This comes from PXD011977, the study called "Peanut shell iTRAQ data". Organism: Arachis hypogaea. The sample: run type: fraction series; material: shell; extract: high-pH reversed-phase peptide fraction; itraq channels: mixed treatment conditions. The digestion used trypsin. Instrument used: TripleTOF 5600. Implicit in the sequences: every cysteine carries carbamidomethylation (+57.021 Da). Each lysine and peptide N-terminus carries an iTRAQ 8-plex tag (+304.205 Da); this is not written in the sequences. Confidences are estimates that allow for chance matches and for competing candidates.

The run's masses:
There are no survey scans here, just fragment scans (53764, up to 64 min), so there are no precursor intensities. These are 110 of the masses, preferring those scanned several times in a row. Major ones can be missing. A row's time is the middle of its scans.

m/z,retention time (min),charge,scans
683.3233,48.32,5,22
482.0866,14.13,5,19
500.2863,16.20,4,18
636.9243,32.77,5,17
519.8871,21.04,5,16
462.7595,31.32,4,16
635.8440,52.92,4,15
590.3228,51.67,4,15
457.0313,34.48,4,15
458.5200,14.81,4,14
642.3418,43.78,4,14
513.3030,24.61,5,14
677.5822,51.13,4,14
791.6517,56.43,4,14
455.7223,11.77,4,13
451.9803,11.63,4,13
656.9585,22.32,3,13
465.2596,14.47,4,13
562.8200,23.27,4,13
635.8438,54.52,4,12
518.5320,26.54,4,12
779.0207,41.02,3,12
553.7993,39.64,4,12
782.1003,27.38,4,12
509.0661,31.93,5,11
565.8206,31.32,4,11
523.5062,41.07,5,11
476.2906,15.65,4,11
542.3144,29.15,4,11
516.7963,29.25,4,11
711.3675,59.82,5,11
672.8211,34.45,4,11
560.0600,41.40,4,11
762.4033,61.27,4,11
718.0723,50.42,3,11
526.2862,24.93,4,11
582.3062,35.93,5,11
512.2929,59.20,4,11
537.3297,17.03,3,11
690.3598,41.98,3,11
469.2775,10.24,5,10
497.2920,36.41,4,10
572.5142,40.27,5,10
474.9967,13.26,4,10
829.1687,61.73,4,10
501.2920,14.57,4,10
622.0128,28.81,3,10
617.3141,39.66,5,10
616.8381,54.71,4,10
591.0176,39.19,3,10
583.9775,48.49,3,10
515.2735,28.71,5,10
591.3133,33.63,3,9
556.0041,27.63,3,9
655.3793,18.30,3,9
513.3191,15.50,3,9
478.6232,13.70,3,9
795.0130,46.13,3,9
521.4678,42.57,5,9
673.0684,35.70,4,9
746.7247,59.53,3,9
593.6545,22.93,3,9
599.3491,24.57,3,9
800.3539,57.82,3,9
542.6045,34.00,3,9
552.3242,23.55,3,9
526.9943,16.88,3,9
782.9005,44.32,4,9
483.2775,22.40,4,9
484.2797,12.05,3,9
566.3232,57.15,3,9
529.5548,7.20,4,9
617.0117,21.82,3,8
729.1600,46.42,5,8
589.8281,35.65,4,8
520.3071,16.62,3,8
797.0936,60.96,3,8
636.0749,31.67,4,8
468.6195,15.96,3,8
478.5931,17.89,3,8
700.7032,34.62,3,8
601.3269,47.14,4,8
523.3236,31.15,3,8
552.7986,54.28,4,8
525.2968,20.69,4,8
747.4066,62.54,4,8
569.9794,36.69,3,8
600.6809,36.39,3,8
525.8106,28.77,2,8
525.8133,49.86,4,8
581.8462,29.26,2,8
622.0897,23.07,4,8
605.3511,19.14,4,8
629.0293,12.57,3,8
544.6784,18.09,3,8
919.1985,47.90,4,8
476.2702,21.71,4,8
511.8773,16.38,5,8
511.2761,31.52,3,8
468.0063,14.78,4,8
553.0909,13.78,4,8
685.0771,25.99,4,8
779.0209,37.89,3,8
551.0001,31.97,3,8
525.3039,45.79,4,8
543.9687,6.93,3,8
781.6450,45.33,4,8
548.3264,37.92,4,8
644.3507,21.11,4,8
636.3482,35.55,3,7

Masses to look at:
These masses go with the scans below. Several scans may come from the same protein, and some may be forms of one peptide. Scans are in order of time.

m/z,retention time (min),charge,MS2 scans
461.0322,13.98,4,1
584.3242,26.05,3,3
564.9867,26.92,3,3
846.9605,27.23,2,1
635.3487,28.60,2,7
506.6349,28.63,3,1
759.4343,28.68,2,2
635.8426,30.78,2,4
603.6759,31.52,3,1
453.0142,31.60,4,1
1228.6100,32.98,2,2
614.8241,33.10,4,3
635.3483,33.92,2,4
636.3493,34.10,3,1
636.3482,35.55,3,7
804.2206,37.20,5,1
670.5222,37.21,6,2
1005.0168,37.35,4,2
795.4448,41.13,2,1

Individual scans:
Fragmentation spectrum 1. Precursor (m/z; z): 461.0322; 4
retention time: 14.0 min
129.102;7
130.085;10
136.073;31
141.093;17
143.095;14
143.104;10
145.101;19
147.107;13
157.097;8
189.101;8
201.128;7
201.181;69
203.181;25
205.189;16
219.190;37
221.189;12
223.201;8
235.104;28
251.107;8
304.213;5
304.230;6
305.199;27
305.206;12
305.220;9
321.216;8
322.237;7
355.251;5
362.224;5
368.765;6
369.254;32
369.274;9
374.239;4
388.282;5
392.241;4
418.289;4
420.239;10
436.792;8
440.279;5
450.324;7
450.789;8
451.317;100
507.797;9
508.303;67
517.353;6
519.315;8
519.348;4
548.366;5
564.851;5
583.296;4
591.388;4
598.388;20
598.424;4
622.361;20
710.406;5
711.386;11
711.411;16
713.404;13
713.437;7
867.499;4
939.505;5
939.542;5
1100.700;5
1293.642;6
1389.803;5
Fragment annotation: {"y1": 451.32, "b3²⁺": 508.30, "b1²⁺": 369.25, "imm. Y": 136.07, "y2": 598.39, "b5²⁺": 622.36, "y3": 713.40, "b2²⁺": 450.79, "b4²⁺": 564.85}
Candidate peptides:
- KYDLN[Deamidated]FK (prob. 85%)
Source protein: phosphopyruvate hydratase (Ahy_B06g082926, A0A444YP26)

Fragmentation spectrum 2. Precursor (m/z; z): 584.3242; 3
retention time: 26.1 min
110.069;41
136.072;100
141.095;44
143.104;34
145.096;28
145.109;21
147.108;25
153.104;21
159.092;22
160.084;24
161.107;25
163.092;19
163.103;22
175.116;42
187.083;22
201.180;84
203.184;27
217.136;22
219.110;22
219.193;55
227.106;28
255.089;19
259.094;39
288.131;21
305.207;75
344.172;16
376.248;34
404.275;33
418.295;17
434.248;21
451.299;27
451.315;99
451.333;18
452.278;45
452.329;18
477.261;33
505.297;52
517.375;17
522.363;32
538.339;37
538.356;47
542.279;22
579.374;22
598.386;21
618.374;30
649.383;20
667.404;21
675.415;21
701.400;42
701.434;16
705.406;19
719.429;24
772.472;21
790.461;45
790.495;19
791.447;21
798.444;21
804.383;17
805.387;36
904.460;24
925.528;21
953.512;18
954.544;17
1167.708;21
Fragment annotation: {"y1": 451.32, "b2": 505.30, "y2": 538.36, "b5": 790.46, "b4-H2O": 701.40, "b1": 376.25, "b3": 618.37, "b4": 719.43, "y4": 798.44, "y3": 667.40, "a6": 925.53, "y3-H2O": 649.38, "b6": 953.51}
Candidate peptides:
- AELTAYMESK (prob. 99%)
Source protein: Protein WEAK CHLOROPLAST MOVEMENT UNDER BLUE LIGHT 1 (Ahy_A08g037902, A0A445BS41)

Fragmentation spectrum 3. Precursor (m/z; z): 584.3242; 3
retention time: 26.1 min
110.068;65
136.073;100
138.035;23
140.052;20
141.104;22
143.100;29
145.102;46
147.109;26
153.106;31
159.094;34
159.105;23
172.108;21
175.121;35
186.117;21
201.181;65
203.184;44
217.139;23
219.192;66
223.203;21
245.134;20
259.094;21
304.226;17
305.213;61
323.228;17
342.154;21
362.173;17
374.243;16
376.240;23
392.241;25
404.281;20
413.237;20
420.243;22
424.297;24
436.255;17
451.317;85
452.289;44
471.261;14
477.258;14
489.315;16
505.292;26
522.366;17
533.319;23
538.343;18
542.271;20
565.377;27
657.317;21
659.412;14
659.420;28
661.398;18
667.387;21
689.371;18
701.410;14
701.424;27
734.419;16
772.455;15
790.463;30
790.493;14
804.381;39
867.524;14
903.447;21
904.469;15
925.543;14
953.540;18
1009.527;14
Same precursor as scan 2 and at about the same time. The peaks in common include scan 2's b2, b5, y1 and y2.
Fragment annotation: {"imm. Y": 136.07, "y1": 451.32, "tag ion": 305.21, "b5": 790.46, "b2": 505.29, "y3": 667.39, "y2": 538.34, "b6": 953.54, "b5-H2O": 772.46, "b4-H2O": 701.41}
Candidate peptides:
- AELTAYMESK (prob. 99%)
Source protein: Protein WEAK CHLOROPLAST MOVEMENT UNDER BLUE LIGHT 1 (Ahy_A08g037902, A0A445BS41)

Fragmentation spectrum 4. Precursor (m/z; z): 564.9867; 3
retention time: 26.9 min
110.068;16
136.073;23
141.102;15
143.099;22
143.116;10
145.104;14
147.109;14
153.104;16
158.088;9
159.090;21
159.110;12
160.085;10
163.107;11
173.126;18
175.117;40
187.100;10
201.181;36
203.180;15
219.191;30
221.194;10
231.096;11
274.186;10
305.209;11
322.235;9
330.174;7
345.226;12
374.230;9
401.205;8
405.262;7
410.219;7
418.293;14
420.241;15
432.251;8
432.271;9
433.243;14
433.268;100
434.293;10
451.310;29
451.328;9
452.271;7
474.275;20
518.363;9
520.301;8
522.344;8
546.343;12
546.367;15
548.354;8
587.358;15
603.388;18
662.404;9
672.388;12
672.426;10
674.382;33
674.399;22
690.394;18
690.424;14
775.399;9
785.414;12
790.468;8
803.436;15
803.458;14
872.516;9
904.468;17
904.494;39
Fragment annotation: {"b1": 433.27, "y1": 175.12, "y6": 674.38, "y4": 474.28, "b3": 603.39, "y8": 904.47, "y5": 587.36, "y7": 803.44, "b4-H2O": 672.39, "y3": 345.23, "y7-H2O": 785.41, "y2": 274.19, "a2": 518.36, "b6-H2O": 872.52, "internal SIEA": 401.21}
Candidate peptides:
- QIGSVTESIEAVR (prob. 99%)
Source protein: phosphopyruvate hydratase (Ahy_B06g082926, A0A444YP26)

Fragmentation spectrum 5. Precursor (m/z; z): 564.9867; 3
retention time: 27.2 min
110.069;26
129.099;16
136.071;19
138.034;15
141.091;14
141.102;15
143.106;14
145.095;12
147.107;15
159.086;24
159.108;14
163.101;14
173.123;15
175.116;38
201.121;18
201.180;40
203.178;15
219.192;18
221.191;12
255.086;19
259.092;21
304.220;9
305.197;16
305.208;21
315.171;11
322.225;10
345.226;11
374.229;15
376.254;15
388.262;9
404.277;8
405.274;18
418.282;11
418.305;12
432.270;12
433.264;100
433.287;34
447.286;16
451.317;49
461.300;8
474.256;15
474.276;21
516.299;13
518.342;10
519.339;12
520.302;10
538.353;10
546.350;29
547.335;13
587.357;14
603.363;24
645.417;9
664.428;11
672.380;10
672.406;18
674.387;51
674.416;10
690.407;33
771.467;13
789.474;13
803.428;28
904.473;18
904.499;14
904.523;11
Same precursor as scan 4 and at about the same time. Recurring here: that scan's b1, y1, y3, y4, y5, y6, y7 and y8.
Fragment annotation: {"b1": 433.26, "y6": 674.39, "y1": 175.12, "b4": 690.41, "b2": 546.35, "y7": 803.43, "y4": 474.28, "y8": 904.47, "a1": 405.27, "b4-H2O": 672.41, "y5": 587.36, "b5-H2O": 771.47, "b5": 789.47, "y3": 345.23}
Candidate peptides:
- QIGSVTESIEAVR (prob. 99%)
Source protein: phosphopyruvate hydratase (Ahy_B06g082926, A0A444YP26)

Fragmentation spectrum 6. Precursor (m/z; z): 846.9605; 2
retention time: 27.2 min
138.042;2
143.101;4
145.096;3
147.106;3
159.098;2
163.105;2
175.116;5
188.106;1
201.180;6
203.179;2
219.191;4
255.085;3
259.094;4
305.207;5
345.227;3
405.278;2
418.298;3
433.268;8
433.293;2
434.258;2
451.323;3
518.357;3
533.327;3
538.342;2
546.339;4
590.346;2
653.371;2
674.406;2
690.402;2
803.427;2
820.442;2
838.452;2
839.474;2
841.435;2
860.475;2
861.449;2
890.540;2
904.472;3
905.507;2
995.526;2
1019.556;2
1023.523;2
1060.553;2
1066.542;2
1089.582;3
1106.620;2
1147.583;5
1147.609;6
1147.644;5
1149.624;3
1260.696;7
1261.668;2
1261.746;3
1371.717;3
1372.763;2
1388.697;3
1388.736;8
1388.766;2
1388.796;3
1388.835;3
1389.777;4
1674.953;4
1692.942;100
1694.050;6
Same neutral mass as scan 4, in a different charge state and at about the same time. Shared peaks include that scan's b1, y1, y3, y7 and y8.
Fragment annotation: {"precursor": 1692.94, "b1": 433.27, "y12": 1260.70, "y11": 1147.58, "y1": 175.12, "b8-NH3": 1089.58, "y8": 904.47, "y3": 345.23, "a2": 518.36, "precursor-NH3²⁺": 838.45, "a1": 405.28, "y7": 803.43, "b7": 1019.56, "b8": 1106.62, "b6": 890.54, "b4": 690.40}
Candidate peptides:
- QIGSVTESIEAVR (prob. 99%)
Source protein: phosphopyruvate hydratase (Ahy_B06g082926, A0A444YP26)

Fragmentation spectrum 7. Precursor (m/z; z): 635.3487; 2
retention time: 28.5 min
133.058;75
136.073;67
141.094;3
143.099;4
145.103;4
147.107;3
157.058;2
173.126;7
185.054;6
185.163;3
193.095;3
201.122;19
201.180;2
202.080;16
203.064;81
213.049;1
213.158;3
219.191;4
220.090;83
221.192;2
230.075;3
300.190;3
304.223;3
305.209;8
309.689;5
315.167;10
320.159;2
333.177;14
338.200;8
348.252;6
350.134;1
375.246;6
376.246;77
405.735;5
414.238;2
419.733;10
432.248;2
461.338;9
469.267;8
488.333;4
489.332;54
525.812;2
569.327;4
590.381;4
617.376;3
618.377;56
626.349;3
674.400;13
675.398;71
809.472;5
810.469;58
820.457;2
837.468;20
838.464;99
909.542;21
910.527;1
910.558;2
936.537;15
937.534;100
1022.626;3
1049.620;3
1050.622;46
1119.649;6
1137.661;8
Fragment annotation: {"b6": 937.53, "b5": 838.46, "y2": 220.09, "y2-NH3": 203.06, "b1": 376.25, "b4": 675.40, "imm. Y": 136.07, "a5": 810.47, "b3": 618.38, "b2": 489.33, "b7": 1050.62, "a6": 909.54, "internal LS": 201.12, "y2-H2O": 202.08, "y3": 333.18, "y3-H2O": 315.17, "a2": 461.34, "b8": 1137.66, "a1": 348.25, "b8-H2O": 1119.65, "a3": 590.38, "precursor-H2O²⁺": 626.35, "internal VL": 213.16, "internal VLS": 300.19, "internal VL-CO": 185.16, "a7": 1022.63, "b5-H2O": 820.46, "y4": 432.25, "internal GYV": 320.16, "y4-H2O": 414.24, "internal EGY": 350.13}
Candidate peptides:
- AIEGYVLSN (prob. 99%)
Source protein: Ara h 8 allergen isoform (Ahy_Scaffold6g108211, B0YIU5)

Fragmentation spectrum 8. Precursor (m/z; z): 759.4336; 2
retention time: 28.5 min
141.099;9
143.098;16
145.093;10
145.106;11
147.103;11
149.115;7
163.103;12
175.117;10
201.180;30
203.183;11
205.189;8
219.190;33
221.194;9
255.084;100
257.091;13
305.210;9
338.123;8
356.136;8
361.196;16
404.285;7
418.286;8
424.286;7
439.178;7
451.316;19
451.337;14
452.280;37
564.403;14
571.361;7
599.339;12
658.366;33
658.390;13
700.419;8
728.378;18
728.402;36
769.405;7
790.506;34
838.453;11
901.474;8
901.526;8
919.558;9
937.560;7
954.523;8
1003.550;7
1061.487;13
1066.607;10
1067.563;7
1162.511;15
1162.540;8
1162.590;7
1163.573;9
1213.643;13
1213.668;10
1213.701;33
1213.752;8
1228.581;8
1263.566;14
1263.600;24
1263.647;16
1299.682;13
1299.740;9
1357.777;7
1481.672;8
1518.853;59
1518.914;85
Fragment annotation: {"b1": 452.28, "b3": 728.40, "y4": 790.51, "y1": 451.32, "y2": 564.40, "b2": 599.34, "y6": 1066.61, "y5": 919.56, "tag ion": 305.21, "y5-H2O": 901.53, "a1": 424.29, "a2": 571.36, "b6": 1067.56}
Candidate peptides:
- FFEPEIK (prob. 99%)
Source protein: NADH:ubiquinone oxidoreductase intermediate-associated protein 30 domain-containing protein (Ahy_B10g106561, A0A444XBU1)

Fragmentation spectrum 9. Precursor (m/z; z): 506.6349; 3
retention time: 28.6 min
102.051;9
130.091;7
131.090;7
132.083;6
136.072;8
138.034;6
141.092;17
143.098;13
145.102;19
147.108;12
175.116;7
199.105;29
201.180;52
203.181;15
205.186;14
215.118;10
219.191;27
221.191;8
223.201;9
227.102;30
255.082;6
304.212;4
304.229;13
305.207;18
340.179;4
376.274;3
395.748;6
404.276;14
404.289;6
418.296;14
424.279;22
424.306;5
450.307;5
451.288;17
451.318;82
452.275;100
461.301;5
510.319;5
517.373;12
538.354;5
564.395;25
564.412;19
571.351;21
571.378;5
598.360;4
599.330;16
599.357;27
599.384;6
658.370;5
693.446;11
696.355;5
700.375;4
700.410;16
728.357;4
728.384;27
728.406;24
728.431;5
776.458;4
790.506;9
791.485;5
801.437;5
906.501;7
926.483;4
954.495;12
The same neutral mass as scan 8, in a different charge state and at about the same time. Recurring here: scan 8's b1, b3, y1, y2 and y4.
Fragment annotation: {"b1": 452.28, "y1": 451.32, "b3": 728.38, "b2": 599.36, "y2": 564.40, "a1": 424.28, "a2": 571.35, "a3": 700.41, "b5": 954.50, "y3": 693.45, "y4": 790.51, "y4²⁺": 395.75}
Candidate peptides:
- FFEPEIK (prob. 99%)
Source protein: NADH:ubiquinone oxidoreductase intermediate-associated protein 30 domain-containing protein (Ahy_B10g106561, A0A444XBU1)

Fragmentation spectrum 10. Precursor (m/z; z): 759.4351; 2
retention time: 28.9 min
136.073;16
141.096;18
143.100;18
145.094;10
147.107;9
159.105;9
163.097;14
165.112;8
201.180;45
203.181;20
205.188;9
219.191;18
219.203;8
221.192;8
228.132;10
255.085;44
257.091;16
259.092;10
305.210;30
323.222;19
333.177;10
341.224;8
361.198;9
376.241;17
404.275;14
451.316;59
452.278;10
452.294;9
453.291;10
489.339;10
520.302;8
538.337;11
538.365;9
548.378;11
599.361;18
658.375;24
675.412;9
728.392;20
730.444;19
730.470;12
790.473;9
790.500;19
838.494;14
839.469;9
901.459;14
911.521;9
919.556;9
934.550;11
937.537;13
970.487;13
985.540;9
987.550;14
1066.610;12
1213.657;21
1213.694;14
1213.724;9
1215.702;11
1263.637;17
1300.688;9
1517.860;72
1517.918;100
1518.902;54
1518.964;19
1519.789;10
Same precursor as scan 8 and at about the same time. Shared peaks include that scan's b1, b3, y1, y4, y5 and y6.
Fragment annotation: {"y1": 451.32, "b3": 728.39, "y4": 790.50, "b2": 599.36, "y6": 1066.61, "b1": 452.28, "y5": 919.56}
Candidate peptides:
- FFEPEIK (prob. 90%)
Source protein: NADH:ubiquinone oxidoreductase intermediate-associated protein 30 domain-containing protein (Ahy_B10g106561, A0A444XBU1)

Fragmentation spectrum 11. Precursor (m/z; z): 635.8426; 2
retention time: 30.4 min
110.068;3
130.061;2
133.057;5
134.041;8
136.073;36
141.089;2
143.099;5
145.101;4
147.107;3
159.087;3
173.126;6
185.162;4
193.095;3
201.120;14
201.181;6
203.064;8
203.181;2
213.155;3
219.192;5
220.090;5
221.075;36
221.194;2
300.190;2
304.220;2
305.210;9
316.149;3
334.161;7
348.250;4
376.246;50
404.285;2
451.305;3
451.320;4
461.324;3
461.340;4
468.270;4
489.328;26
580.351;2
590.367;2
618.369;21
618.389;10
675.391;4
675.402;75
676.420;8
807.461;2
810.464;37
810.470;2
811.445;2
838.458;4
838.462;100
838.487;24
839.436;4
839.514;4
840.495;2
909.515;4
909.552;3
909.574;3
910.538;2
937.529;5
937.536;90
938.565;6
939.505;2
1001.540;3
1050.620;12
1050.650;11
Against scan 7, the neutral mass is about 0.99 Da heavier. Shared peaks include that scan's b1, b2, b3, b4, b5, b6 and b7. Shifted by that mass: scan 7's y2 to 221.08, y3 to 334.16.
Fragment annotation: {"b5": 838.46, "b4": 675.40, "b1": 376.25, "a5": 810.46, "imm. Y": 136.07, "y2": 221.08, "b2": 489.33, "b3": 618.37, "b7": 1050.62, "tag ion": 305.21, "y2-H2O": 203.06, "y3": 334.16, "b6": 937.53, "a1": 348.25, "a2": 461.34, "y3-H2O": 316.15, "internal VLS": 300.19}
Candidate peptides:
- AIEGYVLSN[Deamidated] (prob. 99%)
Source protein: Ara h 8 allergen isoform (Ahy_Scaffold6g108211, B0YIU5)

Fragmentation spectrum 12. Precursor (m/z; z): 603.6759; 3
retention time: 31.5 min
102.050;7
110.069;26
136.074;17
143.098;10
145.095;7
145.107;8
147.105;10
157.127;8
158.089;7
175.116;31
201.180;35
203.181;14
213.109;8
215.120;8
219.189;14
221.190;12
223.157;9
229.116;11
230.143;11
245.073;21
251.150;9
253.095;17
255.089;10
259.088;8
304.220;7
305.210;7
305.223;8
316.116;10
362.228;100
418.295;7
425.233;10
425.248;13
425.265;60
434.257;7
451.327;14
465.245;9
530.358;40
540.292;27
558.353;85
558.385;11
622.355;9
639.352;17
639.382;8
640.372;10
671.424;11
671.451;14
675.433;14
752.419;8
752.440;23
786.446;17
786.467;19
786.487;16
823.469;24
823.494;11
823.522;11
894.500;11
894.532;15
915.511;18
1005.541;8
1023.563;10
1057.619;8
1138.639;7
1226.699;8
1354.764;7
Fragment annotation: {"b1": 362.23, "b3": 558.35, "y3": 425.27, "a3": 530.36, "y1": 175.12, "y4": 540.29, "imm. H": 110.07, "y7": 823.47, "y6": 752.44, "b5": 786.47, "b6": 915.51, "y5": 639.35, "internal DH": 253.10, "b4": 671.45, "y8": 894.50, "internal ID": 229.12, "y9": 1023.56, "internal HL": 251.15, "internal HL-CO": 223.16, "internal LVDH": 465.25, "b12-H2O²⁺": 752.42, "y9-H2O": 1005.54, "tag ion": 305.21}
Candidate peptides:
- GPVIDEAALVDHLR (prob. 99%)
Source protein: glycerate dehydrogenase (DS421_19g670680, A0A6B9VGE8)

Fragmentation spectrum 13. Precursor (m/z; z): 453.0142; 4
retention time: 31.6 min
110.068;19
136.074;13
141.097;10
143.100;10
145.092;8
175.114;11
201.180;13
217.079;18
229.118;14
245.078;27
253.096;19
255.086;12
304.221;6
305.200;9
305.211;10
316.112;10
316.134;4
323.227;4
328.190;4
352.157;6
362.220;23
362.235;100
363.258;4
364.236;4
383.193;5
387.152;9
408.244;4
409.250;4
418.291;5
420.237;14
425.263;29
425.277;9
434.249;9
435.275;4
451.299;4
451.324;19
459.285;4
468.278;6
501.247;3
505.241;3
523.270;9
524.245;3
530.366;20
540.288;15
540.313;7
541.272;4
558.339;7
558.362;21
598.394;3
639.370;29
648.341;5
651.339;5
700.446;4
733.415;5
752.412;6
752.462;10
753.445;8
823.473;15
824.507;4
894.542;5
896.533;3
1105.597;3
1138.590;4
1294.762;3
The same neutral mass as scan 12, in a different charge state and at about the same time. Shared peaks include scan 12's b1, b3, y3, y4 and y7.
Fragment annotation: {"b1": 362.24, "y5": 639.37, "y3": 425.26, "b3": 558.36, "a3": 530.37, "y4": 540.29, "y7": 823.47, "tag ion": 305.21, "internal DEA": 316.11, "y4-NH3": 523.27, "internal DEAA": 387.15, "b12-H2O²⁺": 752.41, "internal VID": 328.19, "y10": 1138.59, "b2": 459.29}
Candidate peptides:
- GPVIDEAALVDHLR (prob. 99%)
Source protein: glycerate dehydrogenase (DS421_19g670680, A0A6B9VGE8)

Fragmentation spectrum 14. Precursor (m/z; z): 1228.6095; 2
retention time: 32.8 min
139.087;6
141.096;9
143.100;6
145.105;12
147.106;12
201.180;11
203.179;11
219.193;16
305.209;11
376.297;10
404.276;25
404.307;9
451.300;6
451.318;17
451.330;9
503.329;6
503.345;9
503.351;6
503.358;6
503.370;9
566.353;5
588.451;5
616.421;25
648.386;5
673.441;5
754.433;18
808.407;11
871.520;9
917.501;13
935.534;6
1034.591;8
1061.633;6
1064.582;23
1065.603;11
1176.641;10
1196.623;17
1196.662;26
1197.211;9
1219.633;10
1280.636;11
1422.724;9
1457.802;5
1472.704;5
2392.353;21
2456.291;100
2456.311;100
Fragment annotation: {"precursor": 2456.29, "b1": 404.28, "y4": 754.43, "y1": 451.32, "y5": 917.50, "y8": 1280.64, "b9": 1176.64, "precursor-H2O²⁺": 1219.63, "b6-CH4SO": 871.52, "y10": 1422.72, "b7": 1034.59, "b2": 503.35, "b6": 935.53, "y2": 566.35}
Candidate peptides:
- VVIGM[Oxidation]DVAASEFYTSDK (prob. 99%)
Source protein: phosphopyruvate hydratase (Ahy_B06g082926, A0A444YP26)

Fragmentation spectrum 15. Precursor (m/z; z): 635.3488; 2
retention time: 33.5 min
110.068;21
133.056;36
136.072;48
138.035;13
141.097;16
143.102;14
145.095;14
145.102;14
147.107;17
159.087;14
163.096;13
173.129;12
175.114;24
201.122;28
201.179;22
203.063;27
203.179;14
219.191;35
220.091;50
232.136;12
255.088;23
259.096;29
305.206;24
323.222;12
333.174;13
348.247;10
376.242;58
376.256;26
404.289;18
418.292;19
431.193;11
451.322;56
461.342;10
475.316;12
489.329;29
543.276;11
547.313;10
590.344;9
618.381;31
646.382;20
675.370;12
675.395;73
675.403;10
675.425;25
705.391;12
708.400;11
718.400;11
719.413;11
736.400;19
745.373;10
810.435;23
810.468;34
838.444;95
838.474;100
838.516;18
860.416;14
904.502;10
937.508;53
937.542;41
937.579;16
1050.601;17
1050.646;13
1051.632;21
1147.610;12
Same precursor as scan 7, but 5 min later. Recurring here: that scan's b2, b3, b4, b5, b6, b7, y2 and y3.
Fragment annotation: {"b5": 838.47, "b4": 675.40, "y2": 220.09, "b6": 937.54, "a5": 810.47, "b3": 618.38, "b2": 489.33, "y2-NH3": 203.06, "b1": 376.26, "b7": 1050.60, "y3": 333.17, "a2": 461.34}
Candidate peptides:
- AIEGYVLSN (prob. 99%)
Source protein: Ara h 8 allergen isoform (Ahy_Scaffold6g108211, B0YIU5)

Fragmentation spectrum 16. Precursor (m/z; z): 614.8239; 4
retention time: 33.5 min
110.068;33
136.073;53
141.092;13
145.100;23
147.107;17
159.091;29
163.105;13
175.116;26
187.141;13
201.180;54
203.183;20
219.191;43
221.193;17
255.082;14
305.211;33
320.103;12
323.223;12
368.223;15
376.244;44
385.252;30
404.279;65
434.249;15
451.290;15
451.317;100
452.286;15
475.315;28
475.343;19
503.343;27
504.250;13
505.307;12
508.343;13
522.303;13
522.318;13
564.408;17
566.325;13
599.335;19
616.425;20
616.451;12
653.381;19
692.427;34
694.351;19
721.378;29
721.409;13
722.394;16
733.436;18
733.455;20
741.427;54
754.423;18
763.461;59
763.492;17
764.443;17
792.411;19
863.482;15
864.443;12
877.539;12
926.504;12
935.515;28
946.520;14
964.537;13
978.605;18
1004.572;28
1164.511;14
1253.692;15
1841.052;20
Same neutral mass as scan 14, in a different charge state. The peaks in common include that scan's b1, b2, b6, y1 and y4.
Fragment annotation: {"y1": 451.32, "b1": 404.28, "tag ion": 305.21, "b6": 935.52, "b2": 503.34, "b3": 616.43, "y3": 653.38, "y4": 754.42}
Candidate peptides:
- VVIGM[Oxidation]DVAASEFYTSDK (prob. 90%)
Source protein: phosphopyruvate hydratase (Ahy_B06g082926, A0A444YP26)

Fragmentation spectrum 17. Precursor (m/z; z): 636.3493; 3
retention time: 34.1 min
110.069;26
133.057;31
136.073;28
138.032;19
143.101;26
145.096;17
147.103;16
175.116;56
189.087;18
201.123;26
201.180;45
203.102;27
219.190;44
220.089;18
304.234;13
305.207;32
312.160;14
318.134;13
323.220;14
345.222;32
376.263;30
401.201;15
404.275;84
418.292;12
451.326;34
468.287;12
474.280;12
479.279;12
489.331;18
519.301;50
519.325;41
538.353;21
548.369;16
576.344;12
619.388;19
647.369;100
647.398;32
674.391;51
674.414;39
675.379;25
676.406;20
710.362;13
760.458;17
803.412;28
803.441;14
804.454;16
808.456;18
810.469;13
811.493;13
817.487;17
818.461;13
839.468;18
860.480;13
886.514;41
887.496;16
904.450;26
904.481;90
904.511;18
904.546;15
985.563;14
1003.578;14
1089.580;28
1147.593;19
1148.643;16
Against scan 4, the neutral mass is about 214.09 Da heavier. Shared peaks include that scan's y1, y3, y6 and y8. Moved by the same mass: that scan's b1 to 647.37 (b3 here), b3 to 817.49 (b5 here).
Fragment annotation: {"b3": 647.37, "y8": 904.48, "b1": 404.28, "y1": 175.12, "y6": 674.39, "b2": 519.30, "y3": 345.22, "y7": 803.41, "y11": 1147.59, "b6": 904.51, "b4": 760.46, "b5": 817.49, "internal SIEA": 401.20, "b7": 1003.58, "b7-H2O": 985.56}
Candidate peptides:
- VN[Deamidated]QIGSVTESIEAVR (prob. 95%)
Source protein: phosphopyruvate hydratase (Ahy_B06g082926, A0A444YP26)

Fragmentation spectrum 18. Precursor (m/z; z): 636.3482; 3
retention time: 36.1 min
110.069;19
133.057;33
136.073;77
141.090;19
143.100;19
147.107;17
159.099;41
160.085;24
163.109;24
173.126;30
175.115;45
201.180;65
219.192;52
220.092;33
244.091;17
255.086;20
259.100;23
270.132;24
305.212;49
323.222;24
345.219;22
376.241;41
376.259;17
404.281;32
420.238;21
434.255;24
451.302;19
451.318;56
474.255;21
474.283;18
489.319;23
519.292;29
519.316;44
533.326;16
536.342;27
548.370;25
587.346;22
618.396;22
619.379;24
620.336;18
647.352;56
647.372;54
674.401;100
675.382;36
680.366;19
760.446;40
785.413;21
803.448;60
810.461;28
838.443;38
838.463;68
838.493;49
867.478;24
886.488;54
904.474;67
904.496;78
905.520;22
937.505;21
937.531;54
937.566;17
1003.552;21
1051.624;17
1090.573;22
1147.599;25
Same precursor as scan 17, but 2 min later. Recurring here: that scan's b1, b3, b4, b6, y3, y8 and y11.
Fragment annotation: {"b6": 904.50, "y8": 904.47, "b3": 647.37, "b6-H2O": 886.49, "tag ion": 305.21, "b2": 519.32, "b4": 760.45, "b1": 404.28, "y11": 1147.60, "a3": 619.38, "y3": 345.22, "y10": 1090.57, "y5": 587.35, "y7-H2O": 785.41, "y9": 1003.55}
Candidate peptides:
- VN[Deamidated]QIGSVTESIEAVR (prob. 98%)
Source protein: phosphopyruvate hydratase (Ahy_B06g082926, A0A444YP26)

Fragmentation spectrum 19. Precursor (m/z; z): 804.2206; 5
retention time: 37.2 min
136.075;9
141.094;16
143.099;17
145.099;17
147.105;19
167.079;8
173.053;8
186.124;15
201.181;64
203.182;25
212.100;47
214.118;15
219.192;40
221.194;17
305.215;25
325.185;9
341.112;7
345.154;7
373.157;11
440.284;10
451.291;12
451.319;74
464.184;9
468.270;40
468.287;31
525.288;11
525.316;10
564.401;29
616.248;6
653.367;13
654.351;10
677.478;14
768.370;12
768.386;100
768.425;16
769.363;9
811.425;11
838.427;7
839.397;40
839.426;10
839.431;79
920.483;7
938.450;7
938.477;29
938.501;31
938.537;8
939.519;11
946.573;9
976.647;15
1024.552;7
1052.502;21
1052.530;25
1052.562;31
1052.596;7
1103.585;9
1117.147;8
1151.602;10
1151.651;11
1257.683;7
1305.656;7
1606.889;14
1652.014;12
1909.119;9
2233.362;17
Fragment annotation: {"b4": 768.39, "y1": 451.32, "b1": 468.27, "b6": 938.48, "y2": 564.40, "tag ion": 305.22, "b7": 1052.53, "y6": 976.65, "y3": 677.48, "b3": 653.37, "y9": 1652.01, "b2": 525.29, "a5": 811.43, "b8": 1151.60, "b5": 839.43, "a1": 440.28, "imm. Y": 136.08, "y11": 1909.12, "internal PNI": 325.19, "y14²⁺": 1117.15, "b10-H2O": 1305.66, "b6-H2O": 920.48}
Candidate peptides:
- YGQDAVNVGDEGGFAPNIQENKEGLELLK (prob. 99%)
Source protein: phosphopyruvate hydratase (Ahy_B06g082926, A0A444YP26)

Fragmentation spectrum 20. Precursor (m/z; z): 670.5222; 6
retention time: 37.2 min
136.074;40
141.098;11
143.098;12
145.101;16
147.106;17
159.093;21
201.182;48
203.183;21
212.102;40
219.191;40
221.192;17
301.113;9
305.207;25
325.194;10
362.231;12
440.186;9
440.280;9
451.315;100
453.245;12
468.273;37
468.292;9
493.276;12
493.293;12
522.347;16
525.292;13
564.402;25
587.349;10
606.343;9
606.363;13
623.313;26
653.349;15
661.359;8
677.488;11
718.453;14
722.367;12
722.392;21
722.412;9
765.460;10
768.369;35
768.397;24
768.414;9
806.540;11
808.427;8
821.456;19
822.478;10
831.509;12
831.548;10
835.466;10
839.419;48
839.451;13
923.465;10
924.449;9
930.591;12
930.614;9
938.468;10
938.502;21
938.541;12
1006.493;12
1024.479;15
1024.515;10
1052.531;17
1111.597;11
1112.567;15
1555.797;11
Fragment annotation: {"y1": 451.32, "b5": 839.42, "imm. Y": 136.07, "b1": 468.27, "b4": 768.37, "y2": 564.40, "b6": 938.50, "b7": 1052.53, "b3": 653.35, "b2": 525.29, "internal PNIQ": 453.25, "y3": 677.49, "y4": 806.54, "internal GQD": 301.11, "a1": 440.28}
Candidate peptides:
- YGQDAVNVGDEGGFAPNIQENKEGLELLK via the M+1 peak (prob. 55%)
- YGQDAVNVGDEGGFAPN[Deamidated]IQENKEGLELLK (prob. 15%)
- YGQDAVNVGDEGGFAPNIQEN[Deamidated]KEGLELLK (prob. 15%)
A deamidated peptide is hard to tell from a heavier isotope of the unmodified one.
Source protein: phosphopyruvate hydratase (Ahy_B06g082926, A0A444YP26)

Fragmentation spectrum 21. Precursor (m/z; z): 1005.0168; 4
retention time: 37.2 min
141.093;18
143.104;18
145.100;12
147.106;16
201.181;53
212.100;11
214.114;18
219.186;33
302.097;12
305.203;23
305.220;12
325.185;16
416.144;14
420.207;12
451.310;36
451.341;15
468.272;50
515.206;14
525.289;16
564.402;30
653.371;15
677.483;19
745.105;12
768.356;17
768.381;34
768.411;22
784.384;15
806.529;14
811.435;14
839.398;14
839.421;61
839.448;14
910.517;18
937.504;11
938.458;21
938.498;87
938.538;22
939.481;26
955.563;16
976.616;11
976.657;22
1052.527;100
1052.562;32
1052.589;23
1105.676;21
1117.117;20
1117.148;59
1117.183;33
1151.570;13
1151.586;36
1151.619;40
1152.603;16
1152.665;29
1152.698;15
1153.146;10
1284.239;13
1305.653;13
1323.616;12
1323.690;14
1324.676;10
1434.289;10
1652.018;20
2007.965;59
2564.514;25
Same neutral mass as scan 19, in a different charge state and at about the same time. Recurring here: that scan's b6, b7, b8, y1, y2, y3, y9 and y14²⁺.
Fragment annotation: {"b7": 1052.53, "b6": 938.50, "b5": 839.42, "y14²⁺": 1117.15, "b1": 468.27, "b8": 1151.59, "y1": 451.31, "b4": 768.38, "y2": 564.40, "y15²⁺": 1152.67, "y7": 1105.68, "y9": 1652.02, "y3": 677.48, "internal PNI": 325.19, "b2": 525.29, "y4": 806.53, "b10-H2O": 1305.65, "y14³⁺": 745.11, "internal GDE": 302.10, "y6": 976.62}
Candidate peptides:
- YGQDAVNVGDEGGFAPNIQENKEGLELLK (prob. 99%)
Source protein: phosphopyruvate hydratase (Ahy_B06g082926, A0A444YP26)

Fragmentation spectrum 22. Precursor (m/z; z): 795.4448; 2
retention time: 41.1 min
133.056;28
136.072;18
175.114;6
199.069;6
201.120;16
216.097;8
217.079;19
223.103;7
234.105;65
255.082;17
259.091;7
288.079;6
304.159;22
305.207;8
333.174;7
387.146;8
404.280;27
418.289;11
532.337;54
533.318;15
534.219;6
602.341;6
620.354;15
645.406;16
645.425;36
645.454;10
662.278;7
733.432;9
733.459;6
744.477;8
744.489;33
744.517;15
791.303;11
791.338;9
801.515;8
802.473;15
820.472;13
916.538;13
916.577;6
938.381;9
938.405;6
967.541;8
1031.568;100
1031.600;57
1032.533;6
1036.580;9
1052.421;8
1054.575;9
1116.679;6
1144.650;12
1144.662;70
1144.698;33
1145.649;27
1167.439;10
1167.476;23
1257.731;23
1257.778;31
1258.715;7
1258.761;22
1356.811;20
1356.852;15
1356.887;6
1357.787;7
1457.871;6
Fragment annotation: {"b7": 1031.57, "y2": 234.11, "b2": 532.34, "b3": 645.43, "b4": 744.49, "b1": 404.28, "b9": 1257.73, "b10": 1356.81, "y2-NH3": 217.08, "b6": 916.54, "b8": 1144.65, "b5": 801.52, "y2-H2O": 216.10, "y3": 333.17, "internal GDD": 288.08, "b11": 1457.87}
Candidate peptides:
- VQIVGDDLLVTN (prob. 99%)
Source protein: phosphopyruvate hydratase (Ahy_B06g082926, A0A444YP26)

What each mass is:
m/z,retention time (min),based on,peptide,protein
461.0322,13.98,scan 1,KYDLN[Deamidated]FK,phosphopyruvate hydratase (A0A444YP26)
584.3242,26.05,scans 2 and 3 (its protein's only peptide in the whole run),AELTAYMESK,Protein WEAK CHLOROPLAST MOVEMENT UNDER BLUE LIGHT 1 (A0A445BS41) (rests on one peptide)
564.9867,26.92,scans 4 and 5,QIGSVTESIEAVR,phosphopyruvate hydratase (A0A444YP26)
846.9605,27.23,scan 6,QIGSVTESIEAVR,phosphopyruvate hydratase (A0A444YP26)
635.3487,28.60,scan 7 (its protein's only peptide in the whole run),AIEGYVLSN,Ara h 8 allergen isoform (B0YIU5) (rests on one peptide)
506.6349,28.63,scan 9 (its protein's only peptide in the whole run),FFEPEIK,NADH:ubiquinone oxidoreductase intermediate-associated protein 30 domain-containing protein (A0A444XBU1) (rests on one peptide)
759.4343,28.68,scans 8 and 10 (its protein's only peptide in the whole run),FFEPEIK,NADH:ubiquinone oxidoreductase intermediate-associated protein 30 domain-containing protein (A0A444XBU1) (rests on one peptide)
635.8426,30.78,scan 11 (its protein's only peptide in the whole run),AIEGYVLSN[Deamidated],Ara h 8 allergen isoform (B0YIU5) (rests on one peptide)
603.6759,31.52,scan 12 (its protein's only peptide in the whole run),GPVIDEAALVDHLR,glycerate dehydrogenase (A0A6B9VGE8) (rests on one peptide)
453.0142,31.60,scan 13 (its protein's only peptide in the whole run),GPVIDEAALVDHLR,glycerate dehydrogenase (A0A6B9VGE8) (rests on one peptide)
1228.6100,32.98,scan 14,VVIGM[Oxidation]DVAASEFYTSDK,phosphopyruvate hydratase (A0A444YP26)
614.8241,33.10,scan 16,VVIGM[Oxidation]DVAASEFYTSDK,phosphopyruvate hydratase (A0A444YP26)
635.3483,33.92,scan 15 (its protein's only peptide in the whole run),AIEGYVLSN,Ara h 8 allergen isoform (B0YIU5) (rests on one peptide)
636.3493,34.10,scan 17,VN[Deamidated]QIGSVTESIEAVR,phosphopyruvate hydratase (A0A444YP26)
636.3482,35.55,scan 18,VN[Deamidated]QIGSVTESIEAVR,phosphopyruvate hydratase (A0A444YP26)
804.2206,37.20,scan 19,YGQDAVNVGDEGGFAPNIQENKEGLELLK,phosphopyruvate hydratase (A0A444YP26)
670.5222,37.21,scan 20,YGQDAVNVGDEGGFAPNIQENKEGLELLK via the M+1 peak (uncertain),phosphopyruvate hydratase (A0A444YP26)
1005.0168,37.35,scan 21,YGQDAVNVGDEGGFAPNIQENKEGLELLK,phosphopyruvate hydratase (A0A444YP26)
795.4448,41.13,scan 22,VQIVGDDLLVTN,phosphopyruvate hydratase (A0A444YP26)

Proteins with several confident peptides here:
- Scans 1, 4, 5, 6, 14, 16, 17, 18, 19, 20, 21 and 22: 6 peptides of phosphopyruvate hydratase (Ahy_B06g082926, A0A444YP26). These scans cover residues 205-233, 245-268, 322-333 and 353-367 of its 444 residues.